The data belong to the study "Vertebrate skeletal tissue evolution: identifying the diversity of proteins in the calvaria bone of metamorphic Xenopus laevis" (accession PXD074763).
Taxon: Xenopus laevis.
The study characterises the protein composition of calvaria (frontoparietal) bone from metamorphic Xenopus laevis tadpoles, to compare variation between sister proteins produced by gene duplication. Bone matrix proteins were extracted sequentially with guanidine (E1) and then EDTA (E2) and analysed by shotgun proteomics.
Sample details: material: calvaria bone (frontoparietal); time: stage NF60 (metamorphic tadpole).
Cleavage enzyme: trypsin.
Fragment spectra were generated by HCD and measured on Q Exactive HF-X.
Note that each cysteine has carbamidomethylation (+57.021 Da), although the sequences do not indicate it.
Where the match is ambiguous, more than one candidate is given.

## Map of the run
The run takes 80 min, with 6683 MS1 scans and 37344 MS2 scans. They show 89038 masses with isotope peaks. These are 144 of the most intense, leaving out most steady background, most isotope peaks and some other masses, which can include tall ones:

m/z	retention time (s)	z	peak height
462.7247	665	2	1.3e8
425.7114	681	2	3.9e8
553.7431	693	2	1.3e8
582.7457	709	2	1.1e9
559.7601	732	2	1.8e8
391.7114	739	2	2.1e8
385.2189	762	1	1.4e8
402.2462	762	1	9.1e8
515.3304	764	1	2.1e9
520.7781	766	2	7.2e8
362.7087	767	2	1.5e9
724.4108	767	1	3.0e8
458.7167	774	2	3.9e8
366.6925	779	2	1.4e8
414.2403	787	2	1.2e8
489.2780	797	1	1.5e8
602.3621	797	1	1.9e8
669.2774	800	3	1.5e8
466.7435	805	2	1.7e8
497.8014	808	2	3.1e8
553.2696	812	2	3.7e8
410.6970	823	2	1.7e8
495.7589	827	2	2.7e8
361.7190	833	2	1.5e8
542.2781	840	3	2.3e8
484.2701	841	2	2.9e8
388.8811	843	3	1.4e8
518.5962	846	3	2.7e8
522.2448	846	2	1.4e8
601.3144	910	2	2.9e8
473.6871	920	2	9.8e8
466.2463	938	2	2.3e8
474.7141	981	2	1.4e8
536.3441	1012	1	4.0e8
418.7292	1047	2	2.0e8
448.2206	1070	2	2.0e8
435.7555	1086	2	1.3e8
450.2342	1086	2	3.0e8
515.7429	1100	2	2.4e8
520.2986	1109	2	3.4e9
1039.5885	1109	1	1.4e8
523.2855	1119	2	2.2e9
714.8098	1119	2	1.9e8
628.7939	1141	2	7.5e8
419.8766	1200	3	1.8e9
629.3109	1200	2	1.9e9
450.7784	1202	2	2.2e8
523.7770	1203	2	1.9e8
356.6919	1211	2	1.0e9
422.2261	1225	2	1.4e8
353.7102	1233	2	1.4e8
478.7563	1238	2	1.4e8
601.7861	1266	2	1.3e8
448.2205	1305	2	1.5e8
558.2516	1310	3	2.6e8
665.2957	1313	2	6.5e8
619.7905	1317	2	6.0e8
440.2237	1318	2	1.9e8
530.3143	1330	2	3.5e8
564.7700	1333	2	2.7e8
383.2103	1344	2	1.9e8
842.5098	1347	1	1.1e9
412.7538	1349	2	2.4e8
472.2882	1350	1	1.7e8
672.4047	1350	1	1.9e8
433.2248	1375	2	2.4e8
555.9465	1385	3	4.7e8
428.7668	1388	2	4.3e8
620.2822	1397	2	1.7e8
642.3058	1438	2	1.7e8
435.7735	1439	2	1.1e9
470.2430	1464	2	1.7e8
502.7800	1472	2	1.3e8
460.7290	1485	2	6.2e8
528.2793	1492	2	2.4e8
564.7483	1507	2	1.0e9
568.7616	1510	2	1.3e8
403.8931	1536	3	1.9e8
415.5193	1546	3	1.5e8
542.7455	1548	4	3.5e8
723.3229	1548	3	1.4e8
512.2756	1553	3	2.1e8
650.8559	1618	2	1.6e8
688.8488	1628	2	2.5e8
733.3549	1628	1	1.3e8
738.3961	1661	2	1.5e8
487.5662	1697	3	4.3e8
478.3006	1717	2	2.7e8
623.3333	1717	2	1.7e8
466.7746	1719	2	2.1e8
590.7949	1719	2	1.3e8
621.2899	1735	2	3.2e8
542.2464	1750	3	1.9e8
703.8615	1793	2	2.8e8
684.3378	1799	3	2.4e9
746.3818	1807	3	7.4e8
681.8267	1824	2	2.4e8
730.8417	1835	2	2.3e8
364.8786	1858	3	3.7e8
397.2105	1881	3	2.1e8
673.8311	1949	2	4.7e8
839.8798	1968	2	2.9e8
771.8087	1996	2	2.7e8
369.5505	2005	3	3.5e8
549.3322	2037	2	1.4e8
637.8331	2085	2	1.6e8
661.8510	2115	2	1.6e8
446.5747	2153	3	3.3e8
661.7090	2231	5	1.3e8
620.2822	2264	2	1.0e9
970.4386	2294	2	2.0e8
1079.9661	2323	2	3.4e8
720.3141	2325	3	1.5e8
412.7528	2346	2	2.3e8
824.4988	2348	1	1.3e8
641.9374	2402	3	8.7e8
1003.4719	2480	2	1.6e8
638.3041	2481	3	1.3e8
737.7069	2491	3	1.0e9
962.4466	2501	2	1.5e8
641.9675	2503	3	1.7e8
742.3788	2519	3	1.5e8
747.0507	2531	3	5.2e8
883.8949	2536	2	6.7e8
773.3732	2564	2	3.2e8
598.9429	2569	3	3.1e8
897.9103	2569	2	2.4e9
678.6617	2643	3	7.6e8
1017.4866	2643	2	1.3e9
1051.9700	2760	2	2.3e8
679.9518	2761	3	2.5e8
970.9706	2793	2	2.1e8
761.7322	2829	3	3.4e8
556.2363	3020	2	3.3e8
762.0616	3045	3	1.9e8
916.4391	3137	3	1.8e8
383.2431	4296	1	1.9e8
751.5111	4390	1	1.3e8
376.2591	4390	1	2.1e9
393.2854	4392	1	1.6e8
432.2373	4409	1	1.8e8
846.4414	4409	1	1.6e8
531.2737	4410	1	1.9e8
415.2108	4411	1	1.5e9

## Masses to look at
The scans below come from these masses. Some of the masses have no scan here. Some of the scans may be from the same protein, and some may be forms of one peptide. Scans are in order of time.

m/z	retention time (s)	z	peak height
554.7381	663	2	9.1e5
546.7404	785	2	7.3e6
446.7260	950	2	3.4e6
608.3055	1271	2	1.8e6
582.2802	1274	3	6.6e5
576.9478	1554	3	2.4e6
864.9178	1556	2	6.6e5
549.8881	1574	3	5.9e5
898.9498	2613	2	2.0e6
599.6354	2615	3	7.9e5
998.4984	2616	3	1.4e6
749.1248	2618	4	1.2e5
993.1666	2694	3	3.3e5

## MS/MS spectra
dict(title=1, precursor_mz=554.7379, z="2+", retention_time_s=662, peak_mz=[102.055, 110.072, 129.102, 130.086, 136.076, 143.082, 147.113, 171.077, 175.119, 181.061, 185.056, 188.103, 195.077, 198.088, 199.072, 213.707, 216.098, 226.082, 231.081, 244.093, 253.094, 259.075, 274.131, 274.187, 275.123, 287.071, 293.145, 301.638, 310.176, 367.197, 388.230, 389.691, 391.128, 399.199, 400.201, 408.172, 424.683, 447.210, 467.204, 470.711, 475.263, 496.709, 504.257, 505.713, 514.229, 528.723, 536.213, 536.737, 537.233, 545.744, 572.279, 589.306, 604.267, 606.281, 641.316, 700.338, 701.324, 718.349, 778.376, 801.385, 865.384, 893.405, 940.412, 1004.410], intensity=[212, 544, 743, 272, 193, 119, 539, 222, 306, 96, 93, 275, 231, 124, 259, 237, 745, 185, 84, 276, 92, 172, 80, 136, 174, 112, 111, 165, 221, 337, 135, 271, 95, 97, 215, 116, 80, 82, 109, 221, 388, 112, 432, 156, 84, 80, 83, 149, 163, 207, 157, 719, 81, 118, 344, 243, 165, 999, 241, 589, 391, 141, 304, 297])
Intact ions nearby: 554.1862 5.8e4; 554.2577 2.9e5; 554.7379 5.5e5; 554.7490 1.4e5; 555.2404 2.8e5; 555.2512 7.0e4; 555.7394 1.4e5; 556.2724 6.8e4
Peptide matches:
- NEM(ox)ENSNVR	firm
From: Olfactomedin-like protein 3 isoform X1 (olfml3.S, A0A1L8H6G3)
Interpreted peaks: {"102.055": "imm E", "175.119": "y(1)", "216.098": "a(2)", "226.082": "b(2)-H2O", "244.093": "b(2)", "274.187": "y(2)", "388.230": "y(3)", "391.128": "b(3)", "424.683": "y(7)-NH3(2+)", "475.263": "y(4)", "572.279": "y(5)-NH3", "589.306": "y(5)", "700.338": "y(6)-H2O", "701.324": "y(6)-NH3", "718.349": "y(6)", "801.385": "y(7)-CH4SO", "865.384": "y(7)"}

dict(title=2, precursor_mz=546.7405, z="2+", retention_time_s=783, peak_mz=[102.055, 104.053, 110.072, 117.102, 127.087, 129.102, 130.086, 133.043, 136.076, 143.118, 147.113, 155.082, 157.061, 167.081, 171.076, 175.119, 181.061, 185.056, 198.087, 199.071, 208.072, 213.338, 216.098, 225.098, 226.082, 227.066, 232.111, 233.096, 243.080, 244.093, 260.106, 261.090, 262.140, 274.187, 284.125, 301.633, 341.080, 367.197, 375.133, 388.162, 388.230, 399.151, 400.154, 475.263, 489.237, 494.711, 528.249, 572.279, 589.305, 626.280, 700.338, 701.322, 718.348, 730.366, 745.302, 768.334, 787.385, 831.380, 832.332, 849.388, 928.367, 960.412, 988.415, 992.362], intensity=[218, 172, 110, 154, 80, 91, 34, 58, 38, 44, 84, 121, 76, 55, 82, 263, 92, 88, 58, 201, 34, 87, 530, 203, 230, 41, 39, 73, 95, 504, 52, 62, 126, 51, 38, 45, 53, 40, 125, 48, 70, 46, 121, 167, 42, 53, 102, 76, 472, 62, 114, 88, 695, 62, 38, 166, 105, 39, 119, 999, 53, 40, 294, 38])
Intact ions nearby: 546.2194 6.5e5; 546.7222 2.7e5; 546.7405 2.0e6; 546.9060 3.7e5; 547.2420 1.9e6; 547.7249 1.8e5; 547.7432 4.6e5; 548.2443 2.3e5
Compared with scan 1, the neutral mass is about 15.99 Da lighter. The peaks in common include scan 1's b(2), y(1), y(2), y(3), y(4), y(5) and y(6). Moved by the same mass: that scan's b(3) to 375.133, y(7) to 849.388.
Peptide matches:
- NEMENSNVR	firm
From: Olfactomedin-like protein 3 isoform X1 (olfml3.S, A0A1L8H6G3)
Interpreted peaks: {"102.055": "imm E", "104.053": "imm M", "175.119": "y(1)", "216.098": "a(2)", "226.082": "b(2)-H2O", "227.066": "b(2)-NH3", "233.096": "int(EM-CO)", "243.080": "int(EM-H2O)", "244.093": "b(2)", "261.090": "int(EM)", "274.187": "y(2)", "375.133": "b(3)", "388.230": "y(3)", "475.263": "y(4)", "572.279": "y(5)-NH3", "589.305": "y(5)", "700.338": "y(6)-H2O", "701.322": "y(6)-NH3", "718.348": "y(6)", "831.380": "y(7)-H2O", "849.388": "y(7)", "960.412": "y(8)-H2O"}
Probable second peptide in the scan: VCSCAM(ox)GYK, charge 2, m/z 546.22; its peaks: y(1) 147.113, b(2) 260.106, y(3) 367.197, y(6) 745.302, y(7) 832.332, y(8) 992.362

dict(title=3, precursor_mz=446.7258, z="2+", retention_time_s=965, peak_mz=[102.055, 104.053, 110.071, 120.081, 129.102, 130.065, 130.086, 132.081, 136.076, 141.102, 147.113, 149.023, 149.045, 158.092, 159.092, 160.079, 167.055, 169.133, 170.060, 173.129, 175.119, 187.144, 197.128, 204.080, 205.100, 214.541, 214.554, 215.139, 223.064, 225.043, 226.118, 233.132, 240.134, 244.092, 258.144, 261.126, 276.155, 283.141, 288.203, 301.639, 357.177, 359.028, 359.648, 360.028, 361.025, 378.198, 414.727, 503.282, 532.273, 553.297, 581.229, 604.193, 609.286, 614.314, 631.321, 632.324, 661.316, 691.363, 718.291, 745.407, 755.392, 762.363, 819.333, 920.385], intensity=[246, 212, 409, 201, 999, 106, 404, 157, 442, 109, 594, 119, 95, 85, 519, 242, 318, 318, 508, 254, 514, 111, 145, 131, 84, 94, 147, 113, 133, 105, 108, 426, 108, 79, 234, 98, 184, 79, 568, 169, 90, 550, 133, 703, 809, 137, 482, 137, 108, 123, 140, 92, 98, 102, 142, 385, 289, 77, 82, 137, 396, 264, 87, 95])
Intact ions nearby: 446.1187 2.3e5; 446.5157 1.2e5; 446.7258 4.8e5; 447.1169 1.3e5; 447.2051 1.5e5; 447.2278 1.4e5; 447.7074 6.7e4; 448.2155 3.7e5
Peptide matches:
- M(ox)LENIEK	firm
From: Olfactomedin-like protein 3 isoform X1 (olfml3.S, A0A1L8H6G3)
Interpreted peaks: {"102.055": "imm E", "104.053": "imm M", "129.102": "y(1)-H2O", "130.086": "y(1)-NH3", "147.113": "y(1)", "197.128": "b(2)-CH4SO", "233.132": "a(2)", "258.144": "y(2)-H2O", "261.126": "b(2)", "276.155": "y(2)", "414.727": "p-CH4SO(2+)", "503.282": "y(4)", "553.297": "b(5)-CH4SO", "614.314": "y(5)-H2O", "632.324": "y(5)", "745.407": "y(6)"}

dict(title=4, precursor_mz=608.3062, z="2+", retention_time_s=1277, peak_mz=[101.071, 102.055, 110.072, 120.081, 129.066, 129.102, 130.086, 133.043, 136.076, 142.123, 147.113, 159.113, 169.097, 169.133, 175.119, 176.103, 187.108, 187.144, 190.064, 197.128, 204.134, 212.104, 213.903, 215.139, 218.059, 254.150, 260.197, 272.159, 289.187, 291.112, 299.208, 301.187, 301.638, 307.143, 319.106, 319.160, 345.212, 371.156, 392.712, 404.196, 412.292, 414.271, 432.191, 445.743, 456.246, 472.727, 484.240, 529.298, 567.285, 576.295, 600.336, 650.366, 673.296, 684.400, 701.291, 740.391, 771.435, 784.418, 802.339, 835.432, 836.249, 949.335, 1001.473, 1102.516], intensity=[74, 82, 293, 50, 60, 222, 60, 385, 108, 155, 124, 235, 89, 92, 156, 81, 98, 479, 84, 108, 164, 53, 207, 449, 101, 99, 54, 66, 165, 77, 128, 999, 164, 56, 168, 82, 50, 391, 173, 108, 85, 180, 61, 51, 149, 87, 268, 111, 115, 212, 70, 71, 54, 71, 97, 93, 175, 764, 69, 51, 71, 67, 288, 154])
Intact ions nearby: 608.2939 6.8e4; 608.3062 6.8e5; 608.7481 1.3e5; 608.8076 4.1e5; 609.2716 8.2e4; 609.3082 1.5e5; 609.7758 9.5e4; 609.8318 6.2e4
Peptide matches:
- ITGCP(ox)AADIPGK	fair
From: Olfactomedin-like protein 3 isoform X1 (olfml3.S, A0A1L8H6G3), if the peptide is right
Interpreted peaks: {"129.102": "y(1)-H2O", "130.086": "y(1)-NH3", "133.043": "imm C(cam)", "147.113": "y(1)", "187.108": "y(2)-NH3", "187.144": "a(2)", "190.064": "int(GC-CO)", "197.128": "b(2)-H2O", "204.134": "y(2)", "215.139": "b(2)", "218.059": "int(GC)", "254.150": "b(3)-H2O", "272.159": "b(3)", "301.187": "y(3)", "319.106": "int(TGC)", "371.156": "int(P(ox)AAD)", "392.712": "y(8)(2+)", "404.196": "a(4)", "414.271": "y(4)", "432.191": "b(4)", "472.727": "y(9)(2+)", "484.240": "int(P(ox)AADI)", "529.298": "y(5)", "600.336": "y(6)", "784.418": "y(8)", "802.339": "b(8)", "1001.473": "y(10)", "1102.516": "y(11)"}

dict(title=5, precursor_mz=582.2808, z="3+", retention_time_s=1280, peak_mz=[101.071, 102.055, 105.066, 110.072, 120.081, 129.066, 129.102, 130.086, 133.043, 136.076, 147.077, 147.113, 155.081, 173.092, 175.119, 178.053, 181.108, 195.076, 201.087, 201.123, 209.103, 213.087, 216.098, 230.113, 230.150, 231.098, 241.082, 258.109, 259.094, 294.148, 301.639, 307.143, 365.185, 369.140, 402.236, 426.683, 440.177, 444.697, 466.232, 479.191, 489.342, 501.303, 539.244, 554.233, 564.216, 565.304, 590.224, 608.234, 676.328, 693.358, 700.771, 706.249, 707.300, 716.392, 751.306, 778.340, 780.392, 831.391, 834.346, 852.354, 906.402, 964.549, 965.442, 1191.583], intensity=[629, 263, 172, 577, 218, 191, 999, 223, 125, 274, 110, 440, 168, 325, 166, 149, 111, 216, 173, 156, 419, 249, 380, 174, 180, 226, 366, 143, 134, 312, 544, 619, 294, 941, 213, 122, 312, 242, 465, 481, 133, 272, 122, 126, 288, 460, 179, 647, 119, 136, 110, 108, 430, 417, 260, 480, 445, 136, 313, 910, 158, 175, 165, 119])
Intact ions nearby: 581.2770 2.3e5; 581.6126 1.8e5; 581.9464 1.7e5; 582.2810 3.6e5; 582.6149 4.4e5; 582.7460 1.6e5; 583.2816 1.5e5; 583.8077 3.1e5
Peptide matches:
- KPYCSDTISQVTAM(ox)K	firm
From: Olfactomedin-like protein 3 isoform X1 (olfml3.S, A0A1L8H6G3)
Interpreted peaks: {"101.071": "imm Q", "105.066": "b(2)-NH3(2+)", "129.102": "y(1)-H2O", "130.086": "y(1)-NH3", "133.043": "imm C(cam)", "136.076": "imm Y", "147.113": "y(1)", "230.150": "y(2)-CH4SO", "294.148": "y(2)", "365.185": "y(3)", "402.236": "y(4)-CH4SO", "426.683": "b(7)(2+)", "466.232": "y(4)", "501.303": "y(5)-CH4SO", "565.304": "y(5)", "676.328": "y(6)-NH3", "693.358": "y(6)", "716.392": "y(7)-CH4SO", "751.306": "b(6)", "780.392": "y(7)", "834.346": "b(7)-H2O", "852.354": "b(7)", "965.442": "b(8)"}

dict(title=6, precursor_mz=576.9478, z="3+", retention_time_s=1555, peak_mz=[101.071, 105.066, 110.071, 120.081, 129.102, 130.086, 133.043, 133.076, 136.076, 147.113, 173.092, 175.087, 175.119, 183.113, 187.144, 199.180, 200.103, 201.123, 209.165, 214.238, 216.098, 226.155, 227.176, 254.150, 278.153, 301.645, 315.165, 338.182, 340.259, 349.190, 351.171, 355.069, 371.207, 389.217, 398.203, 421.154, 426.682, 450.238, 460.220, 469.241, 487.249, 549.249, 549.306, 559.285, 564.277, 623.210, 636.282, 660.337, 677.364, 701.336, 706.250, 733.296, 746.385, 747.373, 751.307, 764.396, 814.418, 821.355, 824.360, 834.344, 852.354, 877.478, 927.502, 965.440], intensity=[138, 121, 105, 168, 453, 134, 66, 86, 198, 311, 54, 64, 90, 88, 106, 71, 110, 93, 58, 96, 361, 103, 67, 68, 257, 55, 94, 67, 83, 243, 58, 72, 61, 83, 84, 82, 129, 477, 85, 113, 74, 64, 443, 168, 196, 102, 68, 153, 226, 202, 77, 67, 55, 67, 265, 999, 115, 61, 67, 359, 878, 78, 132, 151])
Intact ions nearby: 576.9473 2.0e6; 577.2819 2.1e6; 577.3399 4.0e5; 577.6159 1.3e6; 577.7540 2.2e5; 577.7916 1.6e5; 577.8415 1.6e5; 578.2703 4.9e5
Relative to scan 5, the neutral mass is about 16.00 Da lighter. Recurring here: scan 5's b(6), b(7), b(7)(2+), b(8) and y(1). Shifted by that mass: that scan's y(2) to 278.153, y(3) to 349.190, y(4) to 450.238, y(5) to 549.306, y(6) to 677.364.
Peptide matches:
- KPYCSDTISQVTAMK	firm
From: Olfactomedin-like protein 3 isoform X1 (olfml3.S, A0A1L8H6G3)
Interpreted peaks: {"101.071": "imm Q", "105.066": "b(2)-NH3(2+)", "129.102": "y(1)-H2O", "130.086": "y(1)-NH3", "133.043": "imm C(cam)", "136.076": "imm Y", "147.113": "y(1)", "173.092": "int(TA)", "183.113": "int(IS-H2O)", "201.123": "int(IS)", "216.098": "int(SQ)", "226.155": "b(2)", "278.153": "y(2)", "315.165": "int(SQV)", "349.190": "y(3)", "371.207": "b(3)-H2O", "389.217": "b(3)", "421.154": "int(PYC)", "426.682": "b(7)(2+)", "450.238": "y(4)", "549.249": "b(4)", "549.306": "y(5)", "623.210": "int(PYCSD)", "636.282": "b(5)", "660.337": "y(6)-NH3", "677.364": "y(6)", "733.296": "b(6)-H2O", "746.385": "y(7)-H2O", "747.373": "y(7)-NH3", "751.307": "b(6)", "764.396": "y(7)", "824.360": "a(7)", "834.344": "b(7)-H2O", "852.354": "b(7)", "877.478": "y(8)", "965.440": "b(8)"}

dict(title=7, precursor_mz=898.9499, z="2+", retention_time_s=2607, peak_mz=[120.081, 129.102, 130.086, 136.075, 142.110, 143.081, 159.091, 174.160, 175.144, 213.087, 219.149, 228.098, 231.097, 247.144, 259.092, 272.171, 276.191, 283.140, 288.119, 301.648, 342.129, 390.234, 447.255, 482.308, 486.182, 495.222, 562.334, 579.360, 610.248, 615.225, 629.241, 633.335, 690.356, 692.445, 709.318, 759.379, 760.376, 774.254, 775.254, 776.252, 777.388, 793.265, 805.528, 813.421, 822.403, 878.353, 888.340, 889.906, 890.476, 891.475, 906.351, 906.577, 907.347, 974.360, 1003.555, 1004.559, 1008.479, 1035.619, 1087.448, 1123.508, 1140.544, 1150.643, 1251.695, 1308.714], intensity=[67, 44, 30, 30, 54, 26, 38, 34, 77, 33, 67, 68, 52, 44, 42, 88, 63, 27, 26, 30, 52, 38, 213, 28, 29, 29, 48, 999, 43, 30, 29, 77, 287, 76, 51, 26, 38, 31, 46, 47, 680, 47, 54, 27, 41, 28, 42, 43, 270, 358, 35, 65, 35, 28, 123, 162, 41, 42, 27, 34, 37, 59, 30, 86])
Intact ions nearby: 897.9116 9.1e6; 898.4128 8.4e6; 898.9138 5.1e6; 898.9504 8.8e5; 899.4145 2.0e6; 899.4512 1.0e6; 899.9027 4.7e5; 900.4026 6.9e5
Peptide matches:
- EETEGTDETLIPPIPR	firm
From: Olfactomedin-like protein 3 isoform X1 (olfml3.S, A0A1L8H6G3)
Interpreted peaks: {"231.097": "a(2)", "259.092": "b(2)", "272.171": "y(2)", "288.119": "int(TEG)", "342.129": "b(3)-H2O", "482.308": "y(4)", "562.334": "y(5)-NH3", "579.360": "y(5)", "629.241": "b(6)-H2O", "692.445": "y(6)", "805.528": "y(7)", "906.577": "y(8)", "974.360": "b(9)-H2O", "1035.619": "y(9)", "1087.448": "b(10)-H2O", "1150.643": "y(10)", "1251.695": "y(11)", "1308.714": "y(12)"}

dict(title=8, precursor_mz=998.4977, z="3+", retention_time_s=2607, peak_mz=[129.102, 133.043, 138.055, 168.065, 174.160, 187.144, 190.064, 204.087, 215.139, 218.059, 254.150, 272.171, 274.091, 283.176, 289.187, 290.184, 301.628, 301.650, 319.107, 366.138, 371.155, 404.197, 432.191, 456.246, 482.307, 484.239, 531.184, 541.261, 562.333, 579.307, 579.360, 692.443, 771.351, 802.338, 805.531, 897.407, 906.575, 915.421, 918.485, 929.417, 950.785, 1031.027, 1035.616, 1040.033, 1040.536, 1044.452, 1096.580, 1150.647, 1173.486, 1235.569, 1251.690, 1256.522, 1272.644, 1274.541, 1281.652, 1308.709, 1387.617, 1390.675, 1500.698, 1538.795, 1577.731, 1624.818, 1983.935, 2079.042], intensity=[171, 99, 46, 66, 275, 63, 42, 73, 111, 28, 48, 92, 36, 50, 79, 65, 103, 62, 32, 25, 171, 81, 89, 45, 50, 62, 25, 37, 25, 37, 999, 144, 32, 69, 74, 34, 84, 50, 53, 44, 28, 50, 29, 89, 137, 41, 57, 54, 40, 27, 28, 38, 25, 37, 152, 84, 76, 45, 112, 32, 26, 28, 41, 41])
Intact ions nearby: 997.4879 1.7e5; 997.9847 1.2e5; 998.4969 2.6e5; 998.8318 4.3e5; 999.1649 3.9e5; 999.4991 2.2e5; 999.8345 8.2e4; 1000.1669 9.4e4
Against scan 7, the neutral mass is about 1196.59 Da heavier. The peaks in common include scan 7's y(5), y(6), y(7), y(8), y(9), y(10), y(11) and y(12).
Peptide matches:
- ITGCP(ox)AADIPGKEETEGTDETLIPPIPR	fair
From: Olfactomedin-like protein 3 isoform X1 (olfml3.S, A0A1L8H6G3), if the peptide is right
Interpreted peaks: {"133.043": "imm C(cam)", "187.144": "a(2)", "190.064": "int(GC-CO)", "215.139": "b(2)", "218.059": "int(GC)", "254.150": "b(3)-H2O", "272.171": "y(2)", "283.176": "int(PGK)", "290.184": "y(5)(2+)", "319.107": "int(TGC)", "371.155": "int(P(ox)AAD)", "404.197": "a(4)", "432.191": "b(4)", "482.307": "y(4)", "484.239": "int(P(ox)AADI)", "541.261": "int(PGKEE)", "562.333": "y(5)-NH3", "579.360": "y(5)", "692.443": "y(6)", "802.338": "b(8)", "805.531": "y(7)", "897.407": "b(9)-H2O", "906.575": "y(8)", "915.421": "b(9)", "1031.027": "y(19)-H2O(2+)", "1035.616": "y(9)", "1040.033": "y(19)(2+)", "1040.536": "y(19)(2+) isotope", "1044.452": "b(20)(2+)", "1096.580": "y(20)(2+)", "1150.647": "y(10)", "1251.690": "y(11)", "1272.644": "y(24)-H2O(2+)", "1281.652": "y(24)(2+)", "1308.709": "y(12)", "1538.795": "y(14)", "2079.042": "y(19)"}

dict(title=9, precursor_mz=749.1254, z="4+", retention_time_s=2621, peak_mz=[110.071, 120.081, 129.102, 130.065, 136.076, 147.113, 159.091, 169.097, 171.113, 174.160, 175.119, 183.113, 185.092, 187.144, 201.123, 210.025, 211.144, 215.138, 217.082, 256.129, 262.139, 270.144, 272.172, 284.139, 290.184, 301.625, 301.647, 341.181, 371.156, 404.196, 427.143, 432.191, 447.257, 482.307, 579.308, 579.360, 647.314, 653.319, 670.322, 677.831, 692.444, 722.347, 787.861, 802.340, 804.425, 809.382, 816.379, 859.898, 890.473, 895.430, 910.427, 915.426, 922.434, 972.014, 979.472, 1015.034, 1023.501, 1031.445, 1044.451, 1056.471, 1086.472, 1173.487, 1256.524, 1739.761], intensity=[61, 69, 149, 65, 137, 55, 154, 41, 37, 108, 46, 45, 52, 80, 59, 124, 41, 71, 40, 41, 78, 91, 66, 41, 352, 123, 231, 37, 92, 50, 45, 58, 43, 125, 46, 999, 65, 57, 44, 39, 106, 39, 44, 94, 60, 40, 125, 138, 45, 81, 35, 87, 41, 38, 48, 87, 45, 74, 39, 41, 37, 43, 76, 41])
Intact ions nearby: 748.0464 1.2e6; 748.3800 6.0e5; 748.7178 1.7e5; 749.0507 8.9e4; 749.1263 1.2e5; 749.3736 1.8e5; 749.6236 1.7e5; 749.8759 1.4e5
Peptide matches:
- ITGCP(ox)AADIPGKEETEGTDETLIPPIPR	speculative
From: Olfactomedin-like protein 3 isoform X1 (olfml3.S, A0A1L8H6G3), if the peptide is right
Interpreted peaks: {"175.119": "y(1)", "187.144": "a(2)", "215.138": "b(2)", "256.129": "int(P(ox)AA)", "272.172": "y(2)", "290.184": "y(5)(2+)", "371.156": "int(P(ox)AAD)", "404.196": "a(4)", "432.191": "b(4)", "482.307": "y(4)", "579.360": "y(5)", "692.444": "y(6)", "802.340": "b(8)", "915.426": "b(9)", "1044.451": "b(20)(2+)", "1086.472": "b(21)-NH3(2+)"}

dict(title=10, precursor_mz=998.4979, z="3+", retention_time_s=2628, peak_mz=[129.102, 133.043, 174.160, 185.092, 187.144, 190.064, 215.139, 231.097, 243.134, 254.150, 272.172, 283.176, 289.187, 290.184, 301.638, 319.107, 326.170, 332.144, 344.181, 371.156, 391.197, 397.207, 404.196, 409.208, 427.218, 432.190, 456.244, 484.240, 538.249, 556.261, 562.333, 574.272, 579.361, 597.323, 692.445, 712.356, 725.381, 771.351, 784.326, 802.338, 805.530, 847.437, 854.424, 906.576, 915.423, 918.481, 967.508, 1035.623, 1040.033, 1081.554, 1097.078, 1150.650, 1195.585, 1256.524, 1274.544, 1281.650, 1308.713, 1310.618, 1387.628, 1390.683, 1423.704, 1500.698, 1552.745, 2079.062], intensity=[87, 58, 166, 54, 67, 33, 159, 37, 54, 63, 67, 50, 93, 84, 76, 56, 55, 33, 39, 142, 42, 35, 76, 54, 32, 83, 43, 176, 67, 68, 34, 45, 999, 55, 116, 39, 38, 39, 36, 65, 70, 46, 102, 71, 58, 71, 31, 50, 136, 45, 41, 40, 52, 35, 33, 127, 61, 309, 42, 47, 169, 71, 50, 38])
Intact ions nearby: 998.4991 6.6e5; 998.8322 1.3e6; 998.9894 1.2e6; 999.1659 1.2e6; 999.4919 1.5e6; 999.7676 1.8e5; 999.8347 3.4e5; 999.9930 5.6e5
Peptide matches:
- ITGCP(ox)AADIPGKEETEGTDETLIPPIPR	speculative
From: Olfactomedin-like protein 3 isoform X1 (olfml3.S, A0A1L8H6G3), if the peptide is right
Interpreted peaks: {"133.043": "imm C(cam)", "185.092": "int(P(ox)A)", "187.144": "a(2)", "215.139": "b(2)", "231.097": "int(ET)", "254.150": "b(3)-H2O", "272.172": "y(2)", "283.176": "int(PGK)", "290.184": "y(5)(2+)", "319.107": "int(TGC)", "326.170": "int(DIP)", "344.181": "int(ETL)", "371.156": "int(P(ox)AAD)", "397.207": "int(ADIP)", "404.196": "a(4)", "432.190": "b(4)", "484.240": "int(P(ox)AADI)", "562.333": "y(5)-NH3", "579.361": "y(5)", "692.445": "y(6)", "784.326": "b(8)-H2O", "802.338": "b(8)", "805.530": "y(7)", "906.576": "y(8)", "915.423": "b(9)", "1035.623": "y(9)", "1040.033": "y(19)(2+)", "1150.650": "y(10)", "1281.650": "y(24)(2+)", "1308.713": "y(12)", "2079.062": "y(19)"}

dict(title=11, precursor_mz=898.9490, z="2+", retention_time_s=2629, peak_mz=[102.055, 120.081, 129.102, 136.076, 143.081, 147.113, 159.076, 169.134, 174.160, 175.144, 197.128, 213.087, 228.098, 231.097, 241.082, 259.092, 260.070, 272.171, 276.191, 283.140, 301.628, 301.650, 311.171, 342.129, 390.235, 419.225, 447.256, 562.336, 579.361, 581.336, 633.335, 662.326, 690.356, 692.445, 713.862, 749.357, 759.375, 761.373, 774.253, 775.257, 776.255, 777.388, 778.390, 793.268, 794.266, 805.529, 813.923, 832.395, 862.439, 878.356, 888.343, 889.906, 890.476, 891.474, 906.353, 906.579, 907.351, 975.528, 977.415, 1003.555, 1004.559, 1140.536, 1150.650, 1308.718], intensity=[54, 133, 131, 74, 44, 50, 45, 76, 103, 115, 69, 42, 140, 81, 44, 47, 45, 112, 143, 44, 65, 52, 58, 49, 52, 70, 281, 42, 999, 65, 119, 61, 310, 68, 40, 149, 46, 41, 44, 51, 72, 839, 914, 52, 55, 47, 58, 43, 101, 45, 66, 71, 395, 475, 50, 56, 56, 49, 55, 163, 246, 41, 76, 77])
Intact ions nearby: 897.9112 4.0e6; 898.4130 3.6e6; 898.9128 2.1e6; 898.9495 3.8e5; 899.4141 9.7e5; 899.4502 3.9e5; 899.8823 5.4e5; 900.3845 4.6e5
The same precursor as scan 7 and at about the same time. Recurring here: that scan's b(2), y(2), y(5), y(6), y(7), y(8), y(10) and y(12).
Peptide matches:
- EETEGTDETLIPPIPR	firm
From: Olfactomedin-like protein 3 isoform X1 (olfml3.S, A0A1L8H6G3)
Interpreted peaks: {"102.055": "a(1)", "231.097": "a(2)", "241.082": "b(2)-H2O", "259.092": "b(2)", "272.171": "y(2)", "342.129": "b(3)-H2O", "562.336": "y(5)-NH3", "579.361": "y(5)", "692.445": "y(6)", "805.529": "y(7)", "906.579": "y(8)", "1150.650": "y(10)", "1308.718": "y(12)"}

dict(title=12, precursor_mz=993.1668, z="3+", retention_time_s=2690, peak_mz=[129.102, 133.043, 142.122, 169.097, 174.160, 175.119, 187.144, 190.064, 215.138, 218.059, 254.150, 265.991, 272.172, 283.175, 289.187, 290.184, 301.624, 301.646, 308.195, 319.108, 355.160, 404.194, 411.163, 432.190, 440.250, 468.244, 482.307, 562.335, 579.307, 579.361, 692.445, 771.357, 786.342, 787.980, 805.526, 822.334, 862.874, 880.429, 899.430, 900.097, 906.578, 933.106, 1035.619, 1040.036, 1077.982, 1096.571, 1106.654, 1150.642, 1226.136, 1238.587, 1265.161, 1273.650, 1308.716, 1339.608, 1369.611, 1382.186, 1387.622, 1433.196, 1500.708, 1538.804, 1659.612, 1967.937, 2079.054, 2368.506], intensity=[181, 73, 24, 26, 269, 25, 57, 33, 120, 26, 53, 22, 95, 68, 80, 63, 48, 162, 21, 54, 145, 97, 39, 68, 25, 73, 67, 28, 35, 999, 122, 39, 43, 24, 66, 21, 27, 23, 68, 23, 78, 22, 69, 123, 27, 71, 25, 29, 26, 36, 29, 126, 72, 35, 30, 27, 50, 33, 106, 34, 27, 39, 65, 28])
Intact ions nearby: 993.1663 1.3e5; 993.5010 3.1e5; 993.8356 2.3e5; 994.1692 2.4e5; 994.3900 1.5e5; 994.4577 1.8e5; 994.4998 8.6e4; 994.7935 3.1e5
Relative to scan 7, this peptide measures about 1180.59 Da heavier. The peaks in common include scan 7's y(4), y(5), y(6), y(7), y(8), y(9), y(10) and y(12).
Peptide matches:
- ITGCPAADIPGKEETEGTDETLIPPIPR	firm
From: Olfactomedin-like protein 3 isoform X1 (olfml3.S, A0A1L8H6G3)
Interpreted peaks: {"133.043": "imm C(cam)", "169.097": "int(PA)", "175.119": "y(1)", "187.144": "a(2)", "190.064": "int(GC-CO)", "215.138": "b(2)", "218.059": "int(GC)", "254.150": "b(3)-H2O", "272.172": "y(2)", "283.175": "int(PGK)", "290.184": "y(5)(2+)", "308.195": "int(IPP)", "319.108": "int(TGC)", "355.160": "int(PAAD)", "404.194": "a(4)", "432.190": "b(4)", "468.244": "int(PAADI)", "482.307": "y(4)", "562.335": "y(5)-NH3", "579.361": "y(5)", "692.445": "y(6)", "786.342": "b(8)", "805.526": "y(7)", "899.430": "b(9)", "906.578": "y(8)", "1035.619": "y(9)", "1040.036": "y(19)(2+)", "1077.982": "b(21)-H2O(2+)", "1096.571": "y(20)(2+)", "1150.642": "y(10)", "1273.650": "y(24)(2+)", "1308.716": "y(12)", "1382.186": "y(26)(2+)", "1538.804": "y(14)", "2079.054": "y(19)"}

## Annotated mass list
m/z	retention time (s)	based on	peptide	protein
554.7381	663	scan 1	NEM(ox)ENSNVR	olfml3.S
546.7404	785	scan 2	NEMENSNVR	olfml3.S
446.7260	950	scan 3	M(ox)LENIEK	olfml3.S
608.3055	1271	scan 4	ITGCP(ox)AADIPGK (uncertain)	olfml3.S, if the peptide is right
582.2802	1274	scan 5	KPYCSDTISQVTAM(ox)K	olfml3.S
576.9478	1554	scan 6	KPYCSDTISQVTAMK	olfml3.S
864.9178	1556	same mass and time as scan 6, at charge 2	KPYCSDTISQVTAMK	olfml3.S
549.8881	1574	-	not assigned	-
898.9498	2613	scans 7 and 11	EETEGTDETLIPPIPR	olfml3.S
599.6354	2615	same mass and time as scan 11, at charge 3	EETEGTDETLIPPIPR	olfml3.S
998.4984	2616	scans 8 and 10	ITGCP(ox)AADIPGKEETEGTDETLIPPIPR (uncertain)	olfml3.S, if the peptide is right
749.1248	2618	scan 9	ITGCP(ox)AADIPGKEETEGTDETLIPPIPR (only a guess)	olfml3.S, if the peptide is right
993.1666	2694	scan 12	ITGCPAADIPGKEETEGTDETLIPPIPR	olfml3.S

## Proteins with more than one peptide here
- Scans 1, 2, 3, 5, 6, 7, 11 and 12: 5 peptides of Olfactomedin-like protein 3 isoform X1 (olfml3.S, A0A1L8H6G3). These scans cover residues 63-69, 76-84 and 128-170 of its 419 residues. Scans 4, 8, 9 and 10 may belong here too.